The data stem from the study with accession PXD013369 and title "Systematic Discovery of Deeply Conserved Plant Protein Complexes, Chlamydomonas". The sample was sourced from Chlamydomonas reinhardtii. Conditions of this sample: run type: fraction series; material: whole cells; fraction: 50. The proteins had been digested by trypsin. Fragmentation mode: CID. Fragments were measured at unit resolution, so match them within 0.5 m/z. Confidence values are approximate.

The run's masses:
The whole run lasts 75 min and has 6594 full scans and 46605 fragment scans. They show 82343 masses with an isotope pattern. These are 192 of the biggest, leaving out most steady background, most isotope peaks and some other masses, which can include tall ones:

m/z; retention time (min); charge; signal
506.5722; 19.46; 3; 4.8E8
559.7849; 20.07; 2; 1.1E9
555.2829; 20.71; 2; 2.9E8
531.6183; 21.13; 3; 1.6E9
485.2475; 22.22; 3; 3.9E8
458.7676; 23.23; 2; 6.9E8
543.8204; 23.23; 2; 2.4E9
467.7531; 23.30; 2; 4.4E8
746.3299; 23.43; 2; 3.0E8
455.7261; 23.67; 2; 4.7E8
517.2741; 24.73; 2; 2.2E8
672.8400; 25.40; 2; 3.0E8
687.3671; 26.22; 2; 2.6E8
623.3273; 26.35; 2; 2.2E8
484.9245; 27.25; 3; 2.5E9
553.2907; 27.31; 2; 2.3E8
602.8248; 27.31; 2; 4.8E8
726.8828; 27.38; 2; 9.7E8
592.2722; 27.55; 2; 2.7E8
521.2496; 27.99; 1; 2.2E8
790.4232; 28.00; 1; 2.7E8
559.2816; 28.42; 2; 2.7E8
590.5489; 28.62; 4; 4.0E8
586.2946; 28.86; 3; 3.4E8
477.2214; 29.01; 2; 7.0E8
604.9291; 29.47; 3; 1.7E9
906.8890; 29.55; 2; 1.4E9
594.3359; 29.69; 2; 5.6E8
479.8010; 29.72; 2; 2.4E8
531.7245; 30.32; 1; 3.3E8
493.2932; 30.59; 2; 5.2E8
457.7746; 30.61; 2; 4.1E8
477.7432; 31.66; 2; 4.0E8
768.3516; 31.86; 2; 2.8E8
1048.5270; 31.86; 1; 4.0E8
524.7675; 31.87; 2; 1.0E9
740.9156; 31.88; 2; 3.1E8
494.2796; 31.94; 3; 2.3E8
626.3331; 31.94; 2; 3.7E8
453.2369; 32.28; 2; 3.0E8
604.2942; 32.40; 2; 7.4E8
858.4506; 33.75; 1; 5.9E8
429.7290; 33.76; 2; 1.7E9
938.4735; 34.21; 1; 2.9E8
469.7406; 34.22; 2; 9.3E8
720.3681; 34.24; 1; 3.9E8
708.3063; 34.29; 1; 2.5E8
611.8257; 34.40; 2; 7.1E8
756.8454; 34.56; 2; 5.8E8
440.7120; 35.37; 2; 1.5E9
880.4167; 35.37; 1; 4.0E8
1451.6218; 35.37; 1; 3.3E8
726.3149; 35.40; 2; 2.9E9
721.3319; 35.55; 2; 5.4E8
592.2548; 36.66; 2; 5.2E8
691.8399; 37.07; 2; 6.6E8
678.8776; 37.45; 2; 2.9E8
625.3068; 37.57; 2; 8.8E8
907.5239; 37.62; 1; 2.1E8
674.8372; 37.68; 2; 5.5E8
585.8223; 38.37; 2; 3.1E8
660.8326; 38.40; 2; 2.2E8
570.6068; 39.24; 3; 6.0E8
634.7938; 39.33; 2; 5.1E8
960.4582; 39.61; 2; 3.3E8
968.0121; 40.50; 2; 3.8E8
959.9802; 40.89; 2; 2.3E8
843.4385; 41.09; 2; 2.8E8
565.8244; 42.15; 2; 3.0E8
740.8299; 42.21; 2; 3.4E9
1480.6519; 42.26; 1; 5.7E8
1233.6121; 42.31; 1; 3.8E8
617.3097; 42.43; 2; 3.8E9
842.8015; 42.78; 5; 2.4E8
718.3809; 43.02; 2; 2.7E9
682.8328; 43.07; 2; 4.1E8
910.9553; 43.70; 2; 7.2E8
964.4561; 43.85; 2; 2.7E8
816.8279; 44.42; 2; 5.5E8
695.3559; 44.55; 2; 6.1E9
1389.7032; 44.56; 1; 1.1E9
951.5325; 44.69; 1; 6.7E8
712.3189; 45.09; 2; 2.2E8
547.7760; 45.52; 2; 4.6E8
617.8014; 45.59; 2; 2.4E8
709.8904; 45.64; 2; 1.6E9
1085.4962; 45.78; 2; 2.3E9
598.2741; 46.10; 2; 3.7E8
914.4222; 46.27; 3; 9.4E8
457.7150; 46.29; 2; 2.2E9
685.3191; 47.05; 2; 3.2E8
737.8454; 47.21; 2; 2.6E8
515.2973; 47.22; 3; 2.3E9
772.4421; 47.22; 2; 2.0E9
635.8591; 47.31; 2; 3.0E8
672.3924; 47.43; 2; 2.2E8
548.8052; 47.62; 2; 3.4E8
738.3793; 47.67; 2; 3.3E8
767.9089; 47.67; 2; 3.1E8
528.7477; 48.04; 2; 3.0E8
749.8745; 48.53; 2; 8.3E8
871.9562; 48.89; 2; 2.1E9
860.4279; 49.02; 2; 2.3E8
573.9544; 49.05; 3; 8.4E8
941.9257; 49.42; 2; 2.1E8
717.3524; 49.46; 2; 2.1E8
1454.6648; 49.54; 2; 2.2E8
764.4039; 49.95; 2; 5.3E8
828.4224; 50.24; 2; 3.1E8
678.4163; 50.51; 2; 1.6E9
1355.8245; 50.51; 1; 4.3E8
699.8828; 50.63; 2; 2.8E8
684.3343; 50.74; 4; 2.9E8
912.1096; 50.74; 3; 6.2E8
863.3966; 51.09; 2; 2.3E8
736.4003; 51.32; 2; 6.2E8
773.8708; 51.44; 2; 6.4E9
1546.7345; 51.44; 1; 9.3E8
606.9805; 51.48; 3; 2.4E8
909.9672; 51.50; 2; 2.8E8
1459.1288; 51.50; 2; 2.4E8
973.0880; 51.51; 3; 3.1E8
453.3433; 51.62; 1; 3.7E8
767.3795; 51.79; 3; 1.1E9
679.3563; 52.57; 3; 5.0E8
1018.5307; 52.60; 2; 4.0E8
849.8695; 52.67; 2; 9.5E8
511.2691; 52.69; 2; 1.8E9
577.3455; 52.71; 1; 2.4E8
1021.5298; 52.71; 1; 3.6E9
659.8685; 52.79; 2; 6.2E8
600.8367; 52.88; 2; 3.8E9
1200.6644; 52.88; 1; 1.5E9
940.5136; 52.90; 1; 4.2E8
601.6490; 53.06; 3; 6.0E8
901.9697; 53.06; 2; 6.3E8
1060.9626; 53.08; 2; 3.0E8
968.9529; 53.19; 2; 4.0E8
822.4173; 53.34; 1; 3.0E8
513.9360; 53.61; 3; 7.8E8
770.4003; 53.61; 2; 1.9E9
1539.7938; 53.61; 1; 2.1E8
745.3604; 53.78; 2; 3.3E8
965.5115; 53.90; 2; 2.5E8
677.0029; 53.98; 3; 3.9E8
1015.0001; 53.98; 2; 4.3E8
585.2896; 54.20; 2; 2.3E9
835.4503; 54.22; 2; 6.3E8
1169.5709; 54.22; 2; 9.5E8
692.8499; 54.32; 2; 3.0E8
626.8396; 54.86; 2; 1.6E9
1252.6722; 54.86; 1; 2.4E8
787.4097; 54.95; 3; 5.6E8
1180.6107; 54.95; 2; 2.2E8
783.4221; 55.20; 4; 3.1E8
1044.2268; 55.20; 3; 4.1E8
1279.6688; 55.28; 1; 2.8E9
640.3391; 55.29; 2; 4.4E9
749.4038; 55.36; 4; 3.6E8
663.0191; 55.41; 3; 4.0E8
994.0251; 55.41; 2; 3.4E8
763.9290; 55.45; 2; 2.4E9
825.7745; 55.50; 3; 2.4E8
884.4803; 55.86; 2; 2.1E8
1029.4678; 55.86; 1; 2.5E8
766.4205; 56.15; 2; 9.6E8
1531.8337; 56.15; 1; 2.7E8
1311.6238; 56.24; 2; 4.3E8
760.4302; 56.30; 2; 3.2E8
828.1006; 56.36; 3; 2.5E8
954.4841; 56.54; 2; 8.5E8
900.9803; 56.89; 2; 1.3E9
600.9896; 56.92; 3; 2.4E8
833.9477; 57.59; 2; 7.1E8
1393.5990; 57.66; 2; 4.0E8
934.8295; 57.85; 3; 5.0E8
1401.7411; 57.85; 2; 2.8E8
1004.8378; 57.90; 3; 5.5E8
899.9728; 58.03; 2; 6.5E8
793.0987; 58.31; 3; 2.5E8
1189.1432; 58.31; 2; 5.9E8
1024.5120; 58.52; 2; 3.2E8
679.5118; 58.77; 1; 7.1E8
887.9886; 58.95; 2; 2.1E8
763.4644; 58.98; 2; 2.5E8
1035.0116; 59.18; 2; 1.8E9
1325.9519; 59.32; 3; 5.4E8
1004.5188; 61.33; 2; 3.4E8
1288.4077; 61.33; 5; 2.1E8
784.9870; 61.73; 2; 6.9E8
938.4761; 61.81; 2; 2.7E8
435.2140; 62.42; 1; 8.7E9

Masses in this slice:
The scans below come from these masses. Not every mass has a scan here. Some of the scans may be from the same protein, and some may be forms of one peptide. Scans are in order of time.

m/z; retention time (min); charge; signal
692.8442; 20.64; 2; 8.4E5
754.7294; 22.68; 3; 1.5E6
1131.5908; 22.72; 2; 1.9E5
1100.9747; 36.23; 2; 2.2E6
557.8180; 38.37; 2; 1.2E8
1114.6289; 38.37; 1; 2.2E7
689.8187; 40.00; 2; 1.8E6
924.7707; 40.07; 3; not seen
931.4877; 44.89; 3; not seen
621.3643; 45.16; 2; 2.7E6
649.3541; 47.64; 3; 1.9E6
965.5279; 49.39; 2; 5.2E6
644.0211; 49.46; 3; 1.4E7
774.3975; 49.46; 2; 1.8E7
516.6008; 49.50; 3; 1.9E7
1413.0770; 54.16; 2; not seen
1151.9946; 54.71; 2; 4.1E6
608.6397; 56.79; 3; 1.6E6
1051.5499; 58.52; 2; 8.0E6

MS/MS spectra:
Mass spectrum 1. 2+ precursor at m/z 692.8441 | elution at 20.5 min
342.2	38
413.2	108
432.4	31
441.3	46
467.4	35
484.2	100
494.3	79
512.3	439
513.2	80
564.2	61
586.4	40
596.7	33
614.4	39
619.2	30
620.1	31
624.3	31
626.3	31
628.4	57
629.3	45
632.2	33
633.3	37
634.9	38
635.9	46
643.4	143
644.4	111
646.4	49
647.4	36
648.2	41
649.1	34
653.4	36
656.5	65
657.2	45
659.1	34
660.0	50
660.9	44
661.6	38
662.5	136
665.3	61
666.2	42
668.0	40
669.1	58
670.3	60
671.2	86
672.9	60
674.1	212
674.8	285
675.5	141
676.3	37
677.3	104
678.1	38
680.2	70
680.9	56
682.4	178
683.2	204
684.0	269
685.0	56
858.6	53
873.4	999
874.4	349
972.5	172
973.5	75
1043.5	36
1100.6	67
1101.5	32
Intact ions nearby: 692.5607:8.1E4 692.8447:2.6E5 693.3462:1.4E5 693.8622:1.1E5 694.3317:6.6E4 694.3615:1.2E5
Matches:
1. AAAAGAVPSDAAAADR, probability 90%
Source protein: HotDog ACOT-type domain-containing protein (CHLRE_03g148450v5, A0A2K3DVI7)
Annotation: 342.2 is b5, 413.2 is b6, 484.2 is a7, 494.3 is b7-H2O, 512.3 is b7, 513.2 is b7 isotope, 671.2 is y7-H2O, 684.0 is p-H2O++, 873.4 is y9, 874.4 is y9 isotope, 972.5 is y10, 973.5 is y10 isotope, 1043.5 is y11, 1100.6 is y12, 1101.5 is y12 isotope

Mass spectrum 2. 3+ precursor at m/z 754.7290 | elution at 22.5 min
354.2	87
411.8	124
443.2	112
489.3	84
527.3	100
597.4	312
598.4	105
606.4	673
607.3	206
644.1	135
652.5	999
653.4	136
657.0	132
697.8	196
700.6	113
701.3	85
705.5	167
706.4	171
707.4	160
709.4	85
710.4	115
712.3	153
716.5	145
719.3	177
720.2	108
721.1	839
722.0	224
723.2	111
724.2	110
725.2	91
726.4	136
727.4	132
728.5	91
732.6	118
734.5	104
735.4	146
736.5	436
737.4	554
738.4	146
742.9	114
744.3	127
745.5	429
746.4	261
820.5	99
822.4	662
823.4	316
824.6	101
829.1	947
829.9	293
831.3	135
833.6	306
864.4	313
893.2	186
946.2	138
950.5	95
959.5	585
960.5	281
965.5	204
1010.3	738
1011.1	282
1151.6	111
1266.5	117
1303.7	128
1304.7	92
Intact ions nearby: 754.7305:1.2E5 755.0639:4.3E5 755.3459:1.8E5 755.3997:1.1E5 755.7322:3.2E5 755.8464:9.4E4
Matches:
1. HLNIQPQQPQQQPQPQQPK, probability 99%
Source protein: HotDog ACOT-type domain-containing protein (CHLRE_03g148450v5, A0A2K3DVI7)
Annotation: 411.8 is y7++, 597.4 is y5, 598.4 is y5 isotope, 606.4 is b5, 607.3 is b5 isotope, 652.5 is y11++, 657.0 is b11++, 716.5 is y12++, 721.1 is b12++, 822.4 is y7, 823.4 is y7 isotope, 829.1 is y14++, 831.3 is b7, 833.6 is b14++, 893.2 is y15++, 946.2 is b16++, 950.5 is y8, 959.5 is b8, 960.5 is b8 isotope, 1010.3 is b17++, 1303.7 is y11, 1304.7 is y11 isotope

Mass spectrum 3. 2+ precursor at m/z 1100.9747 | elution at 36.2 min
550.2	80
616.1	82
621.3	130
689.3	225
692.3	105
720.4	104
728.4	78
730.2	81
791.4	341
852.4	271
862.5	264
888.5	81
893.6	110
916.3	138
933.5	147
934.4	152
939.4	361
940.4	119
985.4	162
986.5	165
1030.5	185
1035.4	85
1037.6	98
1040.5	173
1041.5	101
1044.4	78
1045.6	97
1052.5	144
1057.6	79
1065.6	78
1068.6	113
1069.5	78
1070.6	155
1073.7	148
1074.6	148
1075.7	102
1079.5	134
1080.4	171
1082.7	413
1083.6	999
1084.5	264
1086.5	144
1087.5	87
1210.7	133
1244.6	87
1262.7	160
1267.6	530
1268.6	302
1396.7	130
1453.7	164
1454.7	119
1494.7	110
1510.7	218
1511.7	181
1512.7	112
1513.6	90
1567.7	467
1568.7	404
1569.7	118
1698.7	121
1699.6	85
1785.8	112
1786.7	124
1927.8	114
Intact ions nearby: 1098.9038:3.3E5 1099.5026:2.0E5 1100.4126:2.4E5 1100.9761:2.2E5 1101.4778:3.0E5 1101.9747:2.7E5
Matches:
1. GGTAESMGGGEGLGTSYGNEDVR, probability 99%
Source protein: CCDC113/CCDC96 coiled-coil domain-containing protein (CHLRE_03g160050v5, A0A2K3DWC0)
Annotation: 689.3 is y6, 730.2 is b9-H2O, 852.4 is y7, 893.6 is y18++, 916.3 is b11-H2O, 934.4 is b11, 939.4 is y8, 940.4 is y8 isotope, 1040.5 is y9, 1041.5 is y9 isotope, 1044.4 is y21++, 1079.5 is y10-H2O, 1080.4 is y10-NH3, 1086.5 is b13-H2O, 1087.5 is b13-H2O isotope, 1210.7 is y11, 1244.6 is b15-H2O, 1262.7 is b15, 1267.6 is y12, 1268.6 is y12 isotope, 1396.7 is y13, 1453.7 is y14, 1454.7 is y14 isotope, 1494.7 is b17-H2O, 1510.7 is y15, 1511.7 is y15 isotope, 1512.7 is b17, 1513.6 is b17 isotope, 1567.7 is y16, 1568.7 is y16 isotope, 1698.7 is y17, 1699.6 is y17 isotope, 1785.8 is y18, 1786.7 is y18 isotope, 1927.8 is b21

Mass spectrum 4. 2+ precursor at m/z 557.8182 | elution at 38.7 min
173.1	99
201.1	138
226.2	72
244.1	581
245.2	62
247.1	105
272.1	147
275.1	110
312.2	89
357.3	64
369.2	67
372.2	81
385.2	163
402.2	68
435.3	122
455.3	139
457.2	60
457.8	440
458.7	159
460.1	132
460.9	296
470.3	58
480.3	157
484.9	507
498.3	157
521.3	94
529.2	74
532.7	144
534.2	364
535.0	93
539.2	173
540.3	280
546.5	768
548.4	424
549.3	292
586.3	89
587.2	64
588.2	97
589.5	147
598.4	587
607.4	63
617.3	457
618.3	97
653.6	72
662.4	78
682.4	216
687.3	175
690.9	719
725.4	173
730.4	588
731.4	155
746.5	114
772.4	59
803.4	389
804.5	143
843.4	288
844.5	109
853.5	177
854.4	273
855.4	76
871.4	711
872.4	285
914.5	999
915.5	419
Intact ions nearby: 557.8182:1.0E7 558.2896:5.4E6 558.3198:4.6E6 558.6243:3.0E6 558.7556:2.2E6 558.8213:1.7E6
Matches:
1. TVALLC[Carbamidomethyl]NVPK, probability 99%
Source protein: Uncharacterized protein (CHLRE_05g233050v5, A8JG73)
Annotation: 173.1 is a2, 201.1 is b2, 226.2 is y2-H2O, 244.1 is y2 or a3, 272.1 is b3, 357.3 is a4, 385.2 is b4, 457.2 is y4, 457.8 is y8++, 470.3 is a5, 480.3 is b5-H2O, 498.3 is b5, 548.4 is p-H2O++, 617.3 is y5, 618.3 is y5 isotope, 730.4 is y6, 731.4 is y6 isotope, 772.4 is b7, 843.4 is y7, 844.5 is y7 isotope, 853.5 is b8-H2O, 854.4 is b8-NH3, 855.4 is b8-NH3 isotope, 871.4 is b8, 872.4 is b8 isotope, 914.5 is y8, 915.5 is y8 isotope

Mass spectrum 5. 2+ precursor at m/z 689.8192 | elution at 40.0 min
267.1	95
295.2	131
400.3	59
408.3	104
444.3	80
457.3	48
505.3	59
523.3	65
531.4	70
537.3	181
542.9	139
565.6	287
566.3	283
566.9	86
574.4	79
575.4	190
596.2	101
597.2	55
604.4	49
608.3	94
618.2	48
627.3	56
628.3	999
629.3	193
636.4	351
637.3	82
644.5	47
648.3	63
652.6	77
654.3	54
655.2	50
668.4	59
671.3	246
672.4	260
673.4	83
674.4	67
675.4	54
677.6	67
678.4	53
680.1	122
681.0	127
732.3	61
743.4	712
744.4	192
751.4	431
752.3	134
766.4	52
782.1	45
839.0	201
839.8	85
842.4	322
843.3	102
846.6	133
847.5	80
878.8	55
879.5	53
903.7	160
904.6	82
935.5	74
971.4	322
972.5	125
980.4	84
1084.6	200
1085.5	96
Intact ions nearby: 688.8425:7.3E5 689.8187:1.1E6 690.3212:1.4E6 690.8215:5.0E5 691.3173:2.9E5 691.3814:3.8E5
Matches:
1. MYIEVDPSPDGR, probability 99%
Source protein: Probable glutamyl endopeptidase, chloroplastic (CHLRE_07g313122v5, A0A2K3DII0)
Annotation: 267.1 is a2, 295.2 is b2, 408.3 is b3, 444.3 is y4, 531.4 is y5, 537.3 is b4, 542.9 is y10++, 608.3 is a5, 628.3 is y6, 629.3 is y6 isotope, 636.4 is b5, 637.3 is b5 isotope, 681.0 is p-H2O++, 743.4 is y7, 744.4 is y7 isotope, 751.4 is b6, 752.3 is b6 isotope, 842.4 is y8, 843.3 is y8 isotope, 935.5 is b8, 971.4 is y9, 972.5 is y9 isotope, 1084.6 is y10, 1085.5 is y10 isotope

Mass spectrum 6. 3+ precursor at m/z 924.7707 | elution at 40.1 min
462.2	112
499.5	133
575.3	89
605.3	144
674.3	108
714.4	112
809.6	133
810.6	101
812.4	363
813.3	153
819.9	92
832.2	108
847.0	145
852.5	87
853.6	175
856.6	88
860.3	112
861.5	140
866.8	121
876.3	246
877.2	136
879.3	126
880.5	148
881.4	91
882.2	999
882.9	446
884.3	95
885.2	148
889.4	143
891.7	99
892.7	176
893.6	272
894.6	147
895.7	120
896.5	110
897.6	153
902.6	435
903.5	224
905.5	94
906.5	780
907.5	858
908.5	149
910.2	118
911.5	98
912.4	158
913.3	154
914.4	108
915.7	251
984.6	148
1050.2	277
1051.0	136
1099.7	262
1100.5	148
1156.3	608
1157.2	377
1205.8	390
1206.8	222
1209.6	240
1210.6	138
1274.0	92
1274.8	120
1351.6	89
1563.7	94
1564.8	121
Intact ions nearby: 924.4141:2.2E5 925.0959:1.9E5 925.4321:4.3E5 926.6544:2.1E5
Matches: unknown

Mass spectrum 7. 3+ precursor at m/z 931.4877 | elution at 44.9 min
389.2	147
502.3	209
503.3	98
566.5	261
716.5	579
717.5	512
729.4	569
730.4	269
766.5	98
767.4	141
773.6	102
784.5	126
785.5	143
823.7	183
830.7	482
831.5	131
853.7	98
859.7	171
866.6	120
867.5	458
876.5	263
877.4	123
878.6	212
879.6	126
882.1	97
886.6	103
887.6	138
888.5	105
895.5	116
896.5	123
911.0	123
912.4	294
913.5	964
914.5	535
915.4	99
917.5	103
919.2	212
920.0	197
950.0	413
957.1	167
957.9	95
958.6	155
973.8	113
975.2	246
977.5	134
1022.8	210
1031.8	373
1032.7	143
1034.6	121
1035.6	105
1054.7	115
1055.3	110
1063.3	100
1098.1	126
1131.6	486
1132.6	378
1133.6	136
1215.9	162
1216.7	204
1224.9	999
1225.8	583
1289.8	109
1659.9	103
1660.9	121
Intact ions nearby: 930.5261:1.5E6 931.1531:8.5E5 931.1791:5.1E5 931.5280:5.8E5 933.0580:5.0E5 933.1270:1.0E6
Matches:
1. ITKPLLLVHGEDDNNPGTFPLQSER picked at isotope +2, probability 95%
Source protein: Probable glutamyl endopeptidase, chloroplastic (CHLRE_07g313122v5, A0A2K3DII0)
Annotation: 502.3 is y4-NH3, 566.5 is y10++, 716.5 is b13++, 729.4 is y6, 730.4 is y6 isotope, 773.6 is b14++, 830.7 is b15++, 859.7 is y23+++ or y15++, 876.5 is y7, 877.4 is y7 isotope, 878.6 is b8, 879.6 is b8 isotope, 957.1 is y17++, 977.5 is y8, 1031.8 is b19++, 1034.6 is y9, 1054.7 is b10-H2O or y19-NH3++, 1063.3 is y19++, 1131.6 is y10, 1132.6 is y10 isotope, 1224.9 is y22++, 1659.9 is b15, 1660.9 is b15 isotope

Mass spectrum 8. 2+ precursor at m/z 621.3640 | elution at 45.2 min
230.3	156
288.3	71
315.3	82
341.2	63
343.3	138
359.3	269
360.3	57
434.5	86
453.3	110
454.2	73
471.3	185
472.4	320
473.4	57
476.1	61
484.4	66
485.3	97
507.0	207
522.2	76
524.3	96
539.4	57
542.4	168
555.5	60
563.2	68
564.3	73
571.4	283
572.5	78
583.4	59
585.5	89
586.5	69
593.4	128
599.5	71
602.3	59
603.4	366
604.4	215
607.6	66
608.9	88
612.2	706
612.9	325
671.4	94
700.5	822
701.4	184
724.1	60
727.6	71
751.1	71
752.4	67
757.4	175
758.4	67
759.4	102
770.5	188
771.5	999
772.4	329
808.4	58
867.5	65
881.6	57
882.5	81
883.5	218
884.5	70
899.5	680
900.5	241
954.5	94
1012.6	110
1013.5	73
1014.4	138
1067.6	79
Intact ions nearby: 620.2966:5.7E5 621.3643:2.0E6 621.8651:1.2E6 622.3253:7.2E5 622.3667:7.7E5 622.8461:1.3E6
Matches:
1. TGALQAEVIALR, probability 99%
Source protein: HotDog ACOT-type domain-containing protein (CHLRE_03g148450v5, A0A2K3DVI7)
Annotation: 230.3 is b3, 288.3 is y2, 315.3 is a4, 343.3 is b4, 359.3 is y3, 360.3 is y3 isotope, 453.3 is b5-H2O, 471.3 is b5, 472.4 is y4, 473.4 is y4 isotope, 507.0 is y9++, 524.3 is b6-H2O, 542.4 is b6 or y10++, 571.4 is y5, 572.5 is y5 isotope, 612.2 is p-H2O++, 671.4 is b7, 700.5 is y6, 701.4 is y6 isotope, 752.4 is b8-H2O, 770.5 is b8, 771.5 is y7, 772.4 is y7 isotope, 881.6 is y8-H2O, 882.5 is y8-NH3, 883.5 is b9, 884.5 is b9 isotope, 899.5 is y8, 900.5 is y8 isotope, 954.5 is b10, 1012.6 is y9, 1013.5 is y9 isotope, 1067.6 is b11

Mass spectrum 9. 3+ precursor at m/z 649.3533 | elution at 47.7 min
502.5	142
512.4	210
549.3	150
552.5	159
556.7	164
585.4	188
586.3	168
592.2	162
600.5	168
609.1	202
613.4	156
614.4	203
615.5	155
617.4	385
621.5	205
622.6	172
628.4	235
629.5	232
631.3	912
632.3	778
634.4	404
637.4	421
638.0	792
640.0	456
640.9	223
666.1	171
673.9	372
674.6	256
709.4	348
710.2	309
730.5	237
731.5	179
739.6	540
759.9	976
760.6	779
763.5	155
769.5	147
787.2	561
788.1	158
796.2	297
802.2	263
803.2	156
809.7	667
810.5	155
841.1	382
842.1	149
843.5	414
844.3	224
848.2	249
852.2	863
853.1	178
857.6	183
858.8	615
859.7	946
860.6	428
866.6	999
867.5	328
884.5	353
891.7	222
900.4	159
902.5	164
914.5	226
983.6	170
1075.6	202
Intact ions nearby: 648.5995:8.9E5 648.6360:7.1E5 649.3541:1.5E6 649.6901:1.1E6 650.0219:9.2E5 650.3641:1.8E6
Against scan 4, this peptide measures about 831.42 Da heavier. The peaks in common include scan 4's y5, y6, y7 and y8.
Matches:
1. M[Oxidation]LLSAGDKTVALLC[Carbamidomethyl]NVPK, probability 99%
Source protein: Uncharacterized protein (CHLRE_05g233050v5, A8JG73)
Annotation: 552.5 is b11++, 609.1 is b12++, 617.4 is y5, 730.5 is y6, 787.2 is y15++, 843.5 is y7, 844.3 is y7 isotope, 852.2 is b16++, 900.4 is b17++ or y17++, 914.5 is y8

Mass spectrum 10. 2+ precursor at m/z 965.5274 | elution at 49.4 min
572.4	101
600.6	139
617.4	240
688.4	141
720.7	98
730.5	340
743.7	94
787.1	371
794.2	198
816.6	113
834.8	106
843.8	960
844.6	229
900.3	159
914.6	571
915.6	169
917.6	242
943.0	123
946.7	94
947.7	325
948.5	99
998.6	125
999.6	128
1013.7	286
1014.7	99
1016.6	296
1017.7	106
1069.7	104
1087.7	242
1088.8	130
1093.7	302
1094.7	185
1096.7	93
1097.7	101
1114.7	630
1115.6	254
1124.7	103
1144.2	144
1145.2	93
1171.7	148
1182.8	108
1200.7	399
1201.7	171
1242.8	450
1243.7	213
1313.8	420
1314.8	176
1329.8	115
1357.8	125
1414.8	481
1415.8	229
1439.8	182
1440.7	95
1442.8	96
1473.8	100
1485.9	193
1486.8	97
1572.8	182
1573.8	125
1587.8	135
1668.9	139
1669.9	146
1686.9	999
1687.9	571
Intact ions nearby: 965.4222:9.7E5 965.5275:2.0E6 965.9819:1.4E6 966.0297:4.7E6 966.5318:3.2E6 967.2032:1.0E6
Compared with scan 9, this peptide measures about 16.00 Da lighter. Recurring here: scan 9's y5, y6, y8 and y15++.
Matches:
1. MLLSAGDKTVALLC[Carbamidomethyl]NVPK, probability 99%
Source protein: Uncharacterized protein (CHLRE_05g233050v5, A8JG73)
Annotation: 617.4 is y5, 688.4 is b7, 730.5 is y6, 743.7 is y14++, 787.1 is y15++, 816.6 is b8, 843.8 is y16++, 900.3 is y17++, 914.6 is y8, 915.6 is y8 isotope, 917.6 is b9, 998.6 is b10-H2O, 999.6 is b10-NH3, 1013.7 is y9, 1014.7 is y9 isotope, 1016.6 is b10, 1017.7 is b10 isotope, 1069.7 is b11-H2O, 1087.7 is b11, 1088.8 is b11 isotope, 1096.7 is y10-H2O, 1097.7 is y10-NH3, 1114.7 is y10, 1115.6 is y10 isotope, 1182.8 is b12-H2O, 1200.7 is b12, 1201.7 is b12 isotope, 1242.8 is y11, 1243.7 is y11 isotope, 1313.8 is b13, 1314.8 is b13 isotope, 1357.8 is y12, 1414.8 is y13, 1415.8 is y13 isotope, 1473.8 is b14, 1485.9 is y14, 1486.8 is y14 isotope, 1572.8 is y15, 1573.8 is y15 isotope, 1587.8 is b15, 1668.9 is b16-H2O, 1686.9 is b16, 1687.9 is b16 isotope

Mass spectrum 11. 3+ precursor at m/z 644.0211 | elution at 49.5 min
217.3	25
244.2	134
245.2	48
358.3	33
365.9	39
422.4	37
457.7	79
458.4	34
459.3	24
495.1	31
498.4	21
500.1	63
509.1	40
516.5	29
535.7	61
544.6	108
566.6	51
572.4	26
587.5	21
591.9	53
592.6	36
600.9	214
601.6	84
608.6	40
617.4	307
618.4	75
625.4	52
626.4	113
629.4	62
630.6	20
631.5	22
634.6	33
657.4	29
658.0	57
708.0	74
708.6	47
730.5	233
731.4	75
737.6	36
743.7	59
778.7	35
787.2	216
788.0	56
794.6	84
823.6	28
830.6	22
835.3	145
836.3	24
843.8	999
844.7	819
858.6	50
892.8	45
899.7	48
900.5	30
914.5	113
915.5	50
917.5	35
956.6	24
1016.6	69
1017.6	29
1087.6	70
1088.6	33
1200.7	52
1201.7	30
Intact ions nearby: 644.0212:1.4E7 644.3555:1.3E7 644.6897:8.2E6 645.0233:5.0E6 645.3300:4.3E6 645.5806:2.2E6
The same neutral mass as scan 10, at another charge and at about the same time. The peaks in common include that scan's b10, b11, b12, y5, y6, y8, y14++ and y15++.
Matches:
1. MLLSAGDKTVALLC[Carbamidomethyl]NVPK, probability 99%
Source protein: Uncharacterized protein (CHLRE_05g233050v5, A8JG73)
Annotation: 244.2 is y2, 358.3 is b3, 516.5 is b5, 544.6 is b11++, 600.9 is b12++, 617.4 is y5, 618.4 is y5 isotope, 708.0 is y13++, 730.5 is y6, 731.4 is y6 isotope, 737.6 is b14++, 743.7 is y14++, 787.2 is y15++, 794.6 is b15++, 835.3 is b16-H2O++ or y16-NH3++, 843.8 is y16++ or b16++, 914.5 is y8, 915.5 is y8 isotope, 917.5 is b9, 1016.6 is b10, 1017.6 is b10 isotope, 1087.6 is b11, 1088.6 is b11 isotope, 1200.7 is b12, 1201.7 is b12 isotope

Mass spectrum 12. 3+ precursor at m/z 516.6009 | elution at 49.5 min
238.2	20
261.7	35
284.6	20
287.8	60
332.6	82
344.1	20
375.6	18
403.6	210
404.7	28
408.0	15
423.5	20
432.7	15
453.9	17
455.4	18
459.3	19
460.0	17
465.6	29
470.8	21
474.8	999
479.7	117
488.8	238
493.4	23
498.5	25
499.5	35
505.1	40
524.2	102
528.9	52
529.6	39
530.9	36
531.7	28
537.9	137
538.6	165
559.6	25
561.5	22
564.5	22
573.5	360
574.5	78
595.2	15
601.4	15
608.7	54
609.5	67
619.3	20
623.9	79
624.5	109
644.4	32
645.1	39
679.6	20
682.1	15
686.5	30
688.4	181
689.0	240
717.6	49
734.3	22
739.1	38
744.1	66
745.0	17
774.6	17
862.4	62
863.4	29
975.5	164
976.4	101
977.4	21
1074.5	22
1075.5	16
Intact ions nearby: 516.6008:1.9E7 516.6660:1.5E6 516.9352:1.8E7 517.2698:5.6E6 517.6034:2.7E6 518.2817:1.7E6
Matches:
1. ATEWMDKLVAAAGGK, probability 99%
Source protein: Uncharacterized protein (CHLRE_05g233050v5, A8JG73)
Annotation: 344.1 is y8++, 403.6 is y5, 404.7 is y5 isotope, 465.6 is y10++, 479.7 is b8-H2O++, 530.9 is y11++, 537.9 is b9++, 573.5 is y7 or b10++, 619.3 is b5, 623.9 is y12++, 644.4 is b12++, 686.5 is y8, 688.4 is y13++, 734.3 is b6, 739.1 is y14++, 862.4 is b7, 863.4 is b7 isotope, 975.5 is b8, 976.4 is b8 isotope, 1074.5 is b9, 1075.5 is b9 isotope

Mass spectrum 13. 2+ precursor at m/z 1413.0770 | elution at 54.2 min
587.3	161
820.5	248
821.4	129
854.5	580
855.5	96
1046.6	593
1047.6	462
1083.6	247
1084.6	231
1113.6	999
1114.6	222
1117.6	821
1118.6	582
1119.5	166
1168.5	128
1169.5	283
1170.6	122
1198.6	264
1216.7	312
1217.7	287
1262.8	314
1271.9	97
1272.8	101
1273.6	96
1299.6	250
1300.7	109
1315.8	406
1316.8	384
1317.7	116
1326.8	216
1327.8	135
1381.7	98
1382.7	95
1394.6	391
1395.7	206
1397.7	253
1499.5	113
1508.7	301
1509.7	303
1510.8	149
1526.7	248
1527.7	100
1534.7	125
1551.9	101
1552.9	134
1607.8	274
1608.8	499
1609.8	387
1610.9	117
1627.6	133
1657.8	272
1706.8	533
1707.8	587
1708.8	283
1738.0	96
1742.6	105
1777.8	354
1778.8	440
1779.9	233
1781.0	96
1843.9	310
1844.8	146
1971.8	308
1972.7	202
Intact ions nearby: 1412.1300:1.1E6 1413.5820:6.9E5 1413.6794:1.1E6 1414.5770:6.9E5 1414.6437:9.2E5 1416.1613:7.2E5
Matches:
1. DDAPC[Carbamidomethyl]EMYWMEAQDGGDPAVEVSPR, probability 90%
Source protein: Probable glutamyl endopeptidase, chloroplastic (CHLRE_07g313122v5, A0A2K3DII0)
Annotation: 587.3 is y5, 854.5 is y8, 855.5 is y8 isotope, 1083.6 is y11, 1168.5 is b9, 1198.6 is y12, 1262.8 is y22++, 1299.6 is b10, 1300.7 is b10 isotope, 1326.8 is y13, 1327.8 is y13 isotope, 1397.7 is y14, 1499.5 is b12, 1526.7 is y15, 1527.7 is y15 isotope, 1627.6 is b13, 1657.8 is y16, 1742.6 is b14, 1843.9 is y17, 1844.8 is y17 isotope, 1971.8 is b17, 1972.7 is b17 isotope

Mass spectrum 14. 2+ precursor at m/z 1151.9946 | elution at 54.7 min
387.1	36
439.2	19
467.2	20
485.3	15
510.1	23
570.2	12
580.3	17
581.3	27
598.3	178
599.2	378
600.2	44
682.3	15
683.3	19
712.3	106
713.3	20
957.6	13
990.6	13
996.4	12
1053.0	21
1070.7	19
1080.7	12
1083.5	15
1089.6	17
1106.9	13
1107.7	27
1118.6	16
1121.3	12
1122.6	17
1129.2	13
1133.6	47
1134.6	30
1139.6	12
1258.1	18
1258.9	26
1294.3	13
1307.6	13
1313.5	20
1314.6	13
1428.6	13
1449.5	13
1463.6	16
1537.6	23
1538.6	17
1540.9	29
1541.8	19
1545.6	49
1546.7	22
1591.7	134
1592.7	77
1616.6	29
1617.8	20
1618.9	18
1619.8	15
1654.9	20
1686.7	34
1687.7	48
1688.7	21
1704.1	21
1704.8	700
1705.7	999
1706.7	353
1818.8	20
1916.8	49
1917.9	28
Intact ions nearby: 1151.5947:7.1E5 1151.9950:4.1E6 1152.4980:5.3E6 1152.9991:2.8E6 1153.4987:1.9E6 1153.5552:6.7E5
Matches:
1. EQNLIPADDSDDDYIPDPEAA, probability 99%
Source protein: Uncharacterized protein (CHLRE_05g233050v5, A8JG73)
Annotation: 387.1 is y4, 467.2 is b4-H2O, 598.3 is b5, 599.2 is y6, 600.2 is y6 isotope, 712.3 is y7, 713.3 is y7 isotope, 1083.5 is b10, 1313.5 is b12, 1314.6 is b12 isotope, 1537.6 is y14, 1538.6 is y14 isotope, 1591.7 is b14, 1592.7 is b14 isotope, 1686.7 is b15-H2O, 1704.8 is b15, 1705.7 is y16, 1706.7 is y16 isotope, 1916.8 is b17, 1917.9 is b17 isotope

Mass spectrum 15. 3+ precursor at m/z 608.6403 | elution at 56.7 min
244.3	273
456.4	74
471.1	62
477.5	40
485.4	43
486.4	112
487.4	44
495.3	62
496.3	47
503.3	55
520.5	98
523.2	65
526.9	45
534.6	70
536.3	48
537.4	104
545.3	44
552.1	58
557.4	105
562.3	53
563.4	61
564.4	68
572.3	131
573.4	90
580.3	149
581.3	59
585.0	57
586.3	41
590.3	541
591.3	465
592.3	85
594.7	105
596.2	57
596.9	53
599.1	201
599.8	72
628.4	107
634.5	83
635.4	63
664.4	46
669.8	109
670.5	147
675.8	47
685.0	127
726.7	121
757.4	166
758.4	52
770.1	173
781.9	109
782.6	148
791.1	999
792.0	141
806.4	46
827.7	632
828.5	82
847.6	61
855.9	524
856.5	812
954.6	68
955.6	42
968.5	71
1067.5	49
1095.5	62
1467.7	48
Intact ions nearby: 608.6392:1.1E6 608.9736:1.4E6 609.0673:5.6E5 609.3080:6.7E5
Matches:
1. LQGGESQFASYVAELPK, probability 85%
2. something unlisted, probability 15%
Source protein: SET domain-containing protein (CHLRE_12g541777v5, A0A2K3D711)
Annotation: 244.3 is y2, 485.4 is b5, 486.4 is y4, 487.4 is y4 isotope, 503.3 is b10++, 557.4 is y5, 572.3 is b6, 585.0 is b11++, 634.5 is b12++, 669.8 is b13++, 781.9 is b15-H2O++, 791.1 is b15++, 855.9 is y16++, 1467.7 is b14

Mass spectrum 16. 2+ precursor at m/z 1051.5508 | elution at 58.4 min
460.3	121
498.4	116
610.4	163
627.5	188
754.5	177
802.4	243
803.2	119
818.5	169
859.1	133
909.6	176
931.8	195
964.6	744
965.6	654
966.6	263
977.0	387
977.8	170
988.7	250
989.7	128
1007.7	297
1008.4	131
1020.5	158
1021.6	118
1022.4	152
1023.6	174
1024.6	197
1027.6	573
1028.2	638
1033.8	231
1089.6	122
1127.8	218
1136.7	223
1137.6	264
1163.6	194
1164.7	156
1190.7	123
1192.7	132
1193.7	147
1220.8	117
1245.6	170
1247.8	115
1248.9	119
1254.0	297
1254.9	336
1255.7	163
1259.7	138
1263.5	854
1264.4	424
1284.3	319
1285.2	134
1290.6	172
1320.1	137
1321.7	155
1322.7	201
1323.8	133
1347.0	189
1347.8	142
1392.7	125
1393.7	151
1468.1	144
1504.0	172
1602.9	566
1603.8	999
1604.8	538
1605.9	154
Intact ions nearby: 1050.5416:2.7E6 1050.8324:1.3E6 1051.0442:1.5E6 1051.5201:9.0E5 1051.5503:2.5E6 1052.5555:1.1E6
Matches:
1. ELAALPLAEDIPIAFNSC[Carbamidomethyl]R picked at isotope +2, probability 55%
2. something unlisted, probability 45%
Source protein: Probable glutamyl endopeptidase, chloroplastic (CHLRE_07g313122v5, A0A2K3DII0), if the peptide is right
Annotation: 498.4 is b5, 754.5 is y6, 964.6 is y8, 1023.6 is b10, 1136.7 is b11, 1192.7 is y10, 1321.7 is y11, 1347.0 is b13, 1347.8 is b13 isotope, 1392.7 is y12, 1602.9 is y14

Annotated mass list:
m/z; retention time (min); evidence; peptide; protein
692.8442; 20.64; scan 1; AAAAGAVPSDAAAADR; HotDog ACOT-type domain-containing protein (A0A2K3DVI7)
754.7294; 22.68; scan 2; HLNIQPQQPQQQPQPQQPK; HotDog ACOT-type domain-containing protein (A0A2K3DVI7)
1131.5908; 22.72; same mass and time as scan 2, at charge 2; HLNIQPQQPQQQPQPQQPK; HotDog ACOT-type domain-containing protein (A0A2K3DVI7)
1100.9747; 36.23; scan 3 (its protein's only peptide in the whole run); GGTAESMGGGEGLGTSYGNEDVR; CCDC113/CCDC96 coiled-coil domain-containing protein (A0A2K3DWC0) (rests on one peptide)
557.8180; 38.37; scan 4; TVALLC[Carbamidomethyl]NVPK; Uncharacterized protein (A8JG73)
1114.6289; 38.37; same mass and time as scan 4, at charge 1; TVALLC[Carbamidomethyl]NVPK; Uncharacterized protein (A8JG73)
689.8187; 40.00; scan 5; MYIEVDPSPDGR; Probable glutamyl endopeptidase, chloroplastic (A0A2K3DII0)
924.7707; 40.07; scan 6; no label; -
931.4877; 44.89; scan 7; ITKPLLLVHGEDDNNPGTFPLQSER picked at isotope +2; Probable glutamyl endopeptidase, chloroplastic (A0A2K3DII0)
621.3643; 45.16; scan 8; TGALQAEVIALR; HotDog ACOT-type domain-containing protein (A0A2K3DVI7)
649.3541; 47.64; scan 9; M[Oxidation]LLSAGDKTVALLC[Carbamidomethyl]NVPK; Uncharacterized protein (A8JG73)
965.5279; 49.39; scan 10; MLLSAGDKTVALLC[Carbamidomethyl]NVPK; Uncharacterized protein (A8JG73)
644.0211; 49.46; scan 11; MLLSAGDKTVALLC[Carbamidomethyl]NVPK; Uncharacterized protein (A8JG73)
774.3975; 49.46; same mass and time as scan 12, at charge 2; ATEWMDKLVAAAGGK; Uncharacterized protein (A8JG73)
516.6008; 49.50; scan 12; ATEWMDKLVAAAGGK; Uncharacterized protein (A8JG73)
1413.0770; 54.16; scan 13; DDAPC[Carbamidomethyl]EMYWMEAQDGGDPAVEVSPR; Probable glutamyl endopeptidase, chloroplastic (A0A2K3DII0)
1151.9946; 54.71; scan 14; EQNLIPADDSDDDYIPDPEAA; Uncharacterized protein (A8JG73)
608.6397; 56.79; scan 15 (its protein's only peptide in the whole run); LQGGESQFASYVAELPK; SET domain-containing protein (A0A2K3D711) (rests on one peptide)
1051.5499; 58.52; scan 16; ELAALPLAEDIPIAFNSC[Carbamidomethyl]R picked at isotope +2 (uncertain); Probable glutamyl endopeptidase, chloroplastic (A0A2K3DII0), if the peptide is right

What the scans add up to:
- Scans 1, 2 and 8: 3 peptides of HotDog ACOT-type domain-containing protein (CHLRE_03g148450v5, A0A2K3DVI7). These scans cover residues 7-18, 52-67 and 323-341 of its 691 residues.
- Scans 4, 9, 10, 11, 12 and 14: 4 peptides of Uncharacterized protein (CHLRE_05g233050v5, A8JG73). These scans cover residues 72-89, 100-114 and 156-176 of its 180 residues.
- Scans 5, 7 and 13: 3 peptides of Probable glutamyl endopeptidase, chloroplastic (CHLRE_07g313122v5, A0A2K3DII0). These scans cover residues 377-388, 452-476 and 965-989 of its 1057 residues. Scan 16 may belong here too.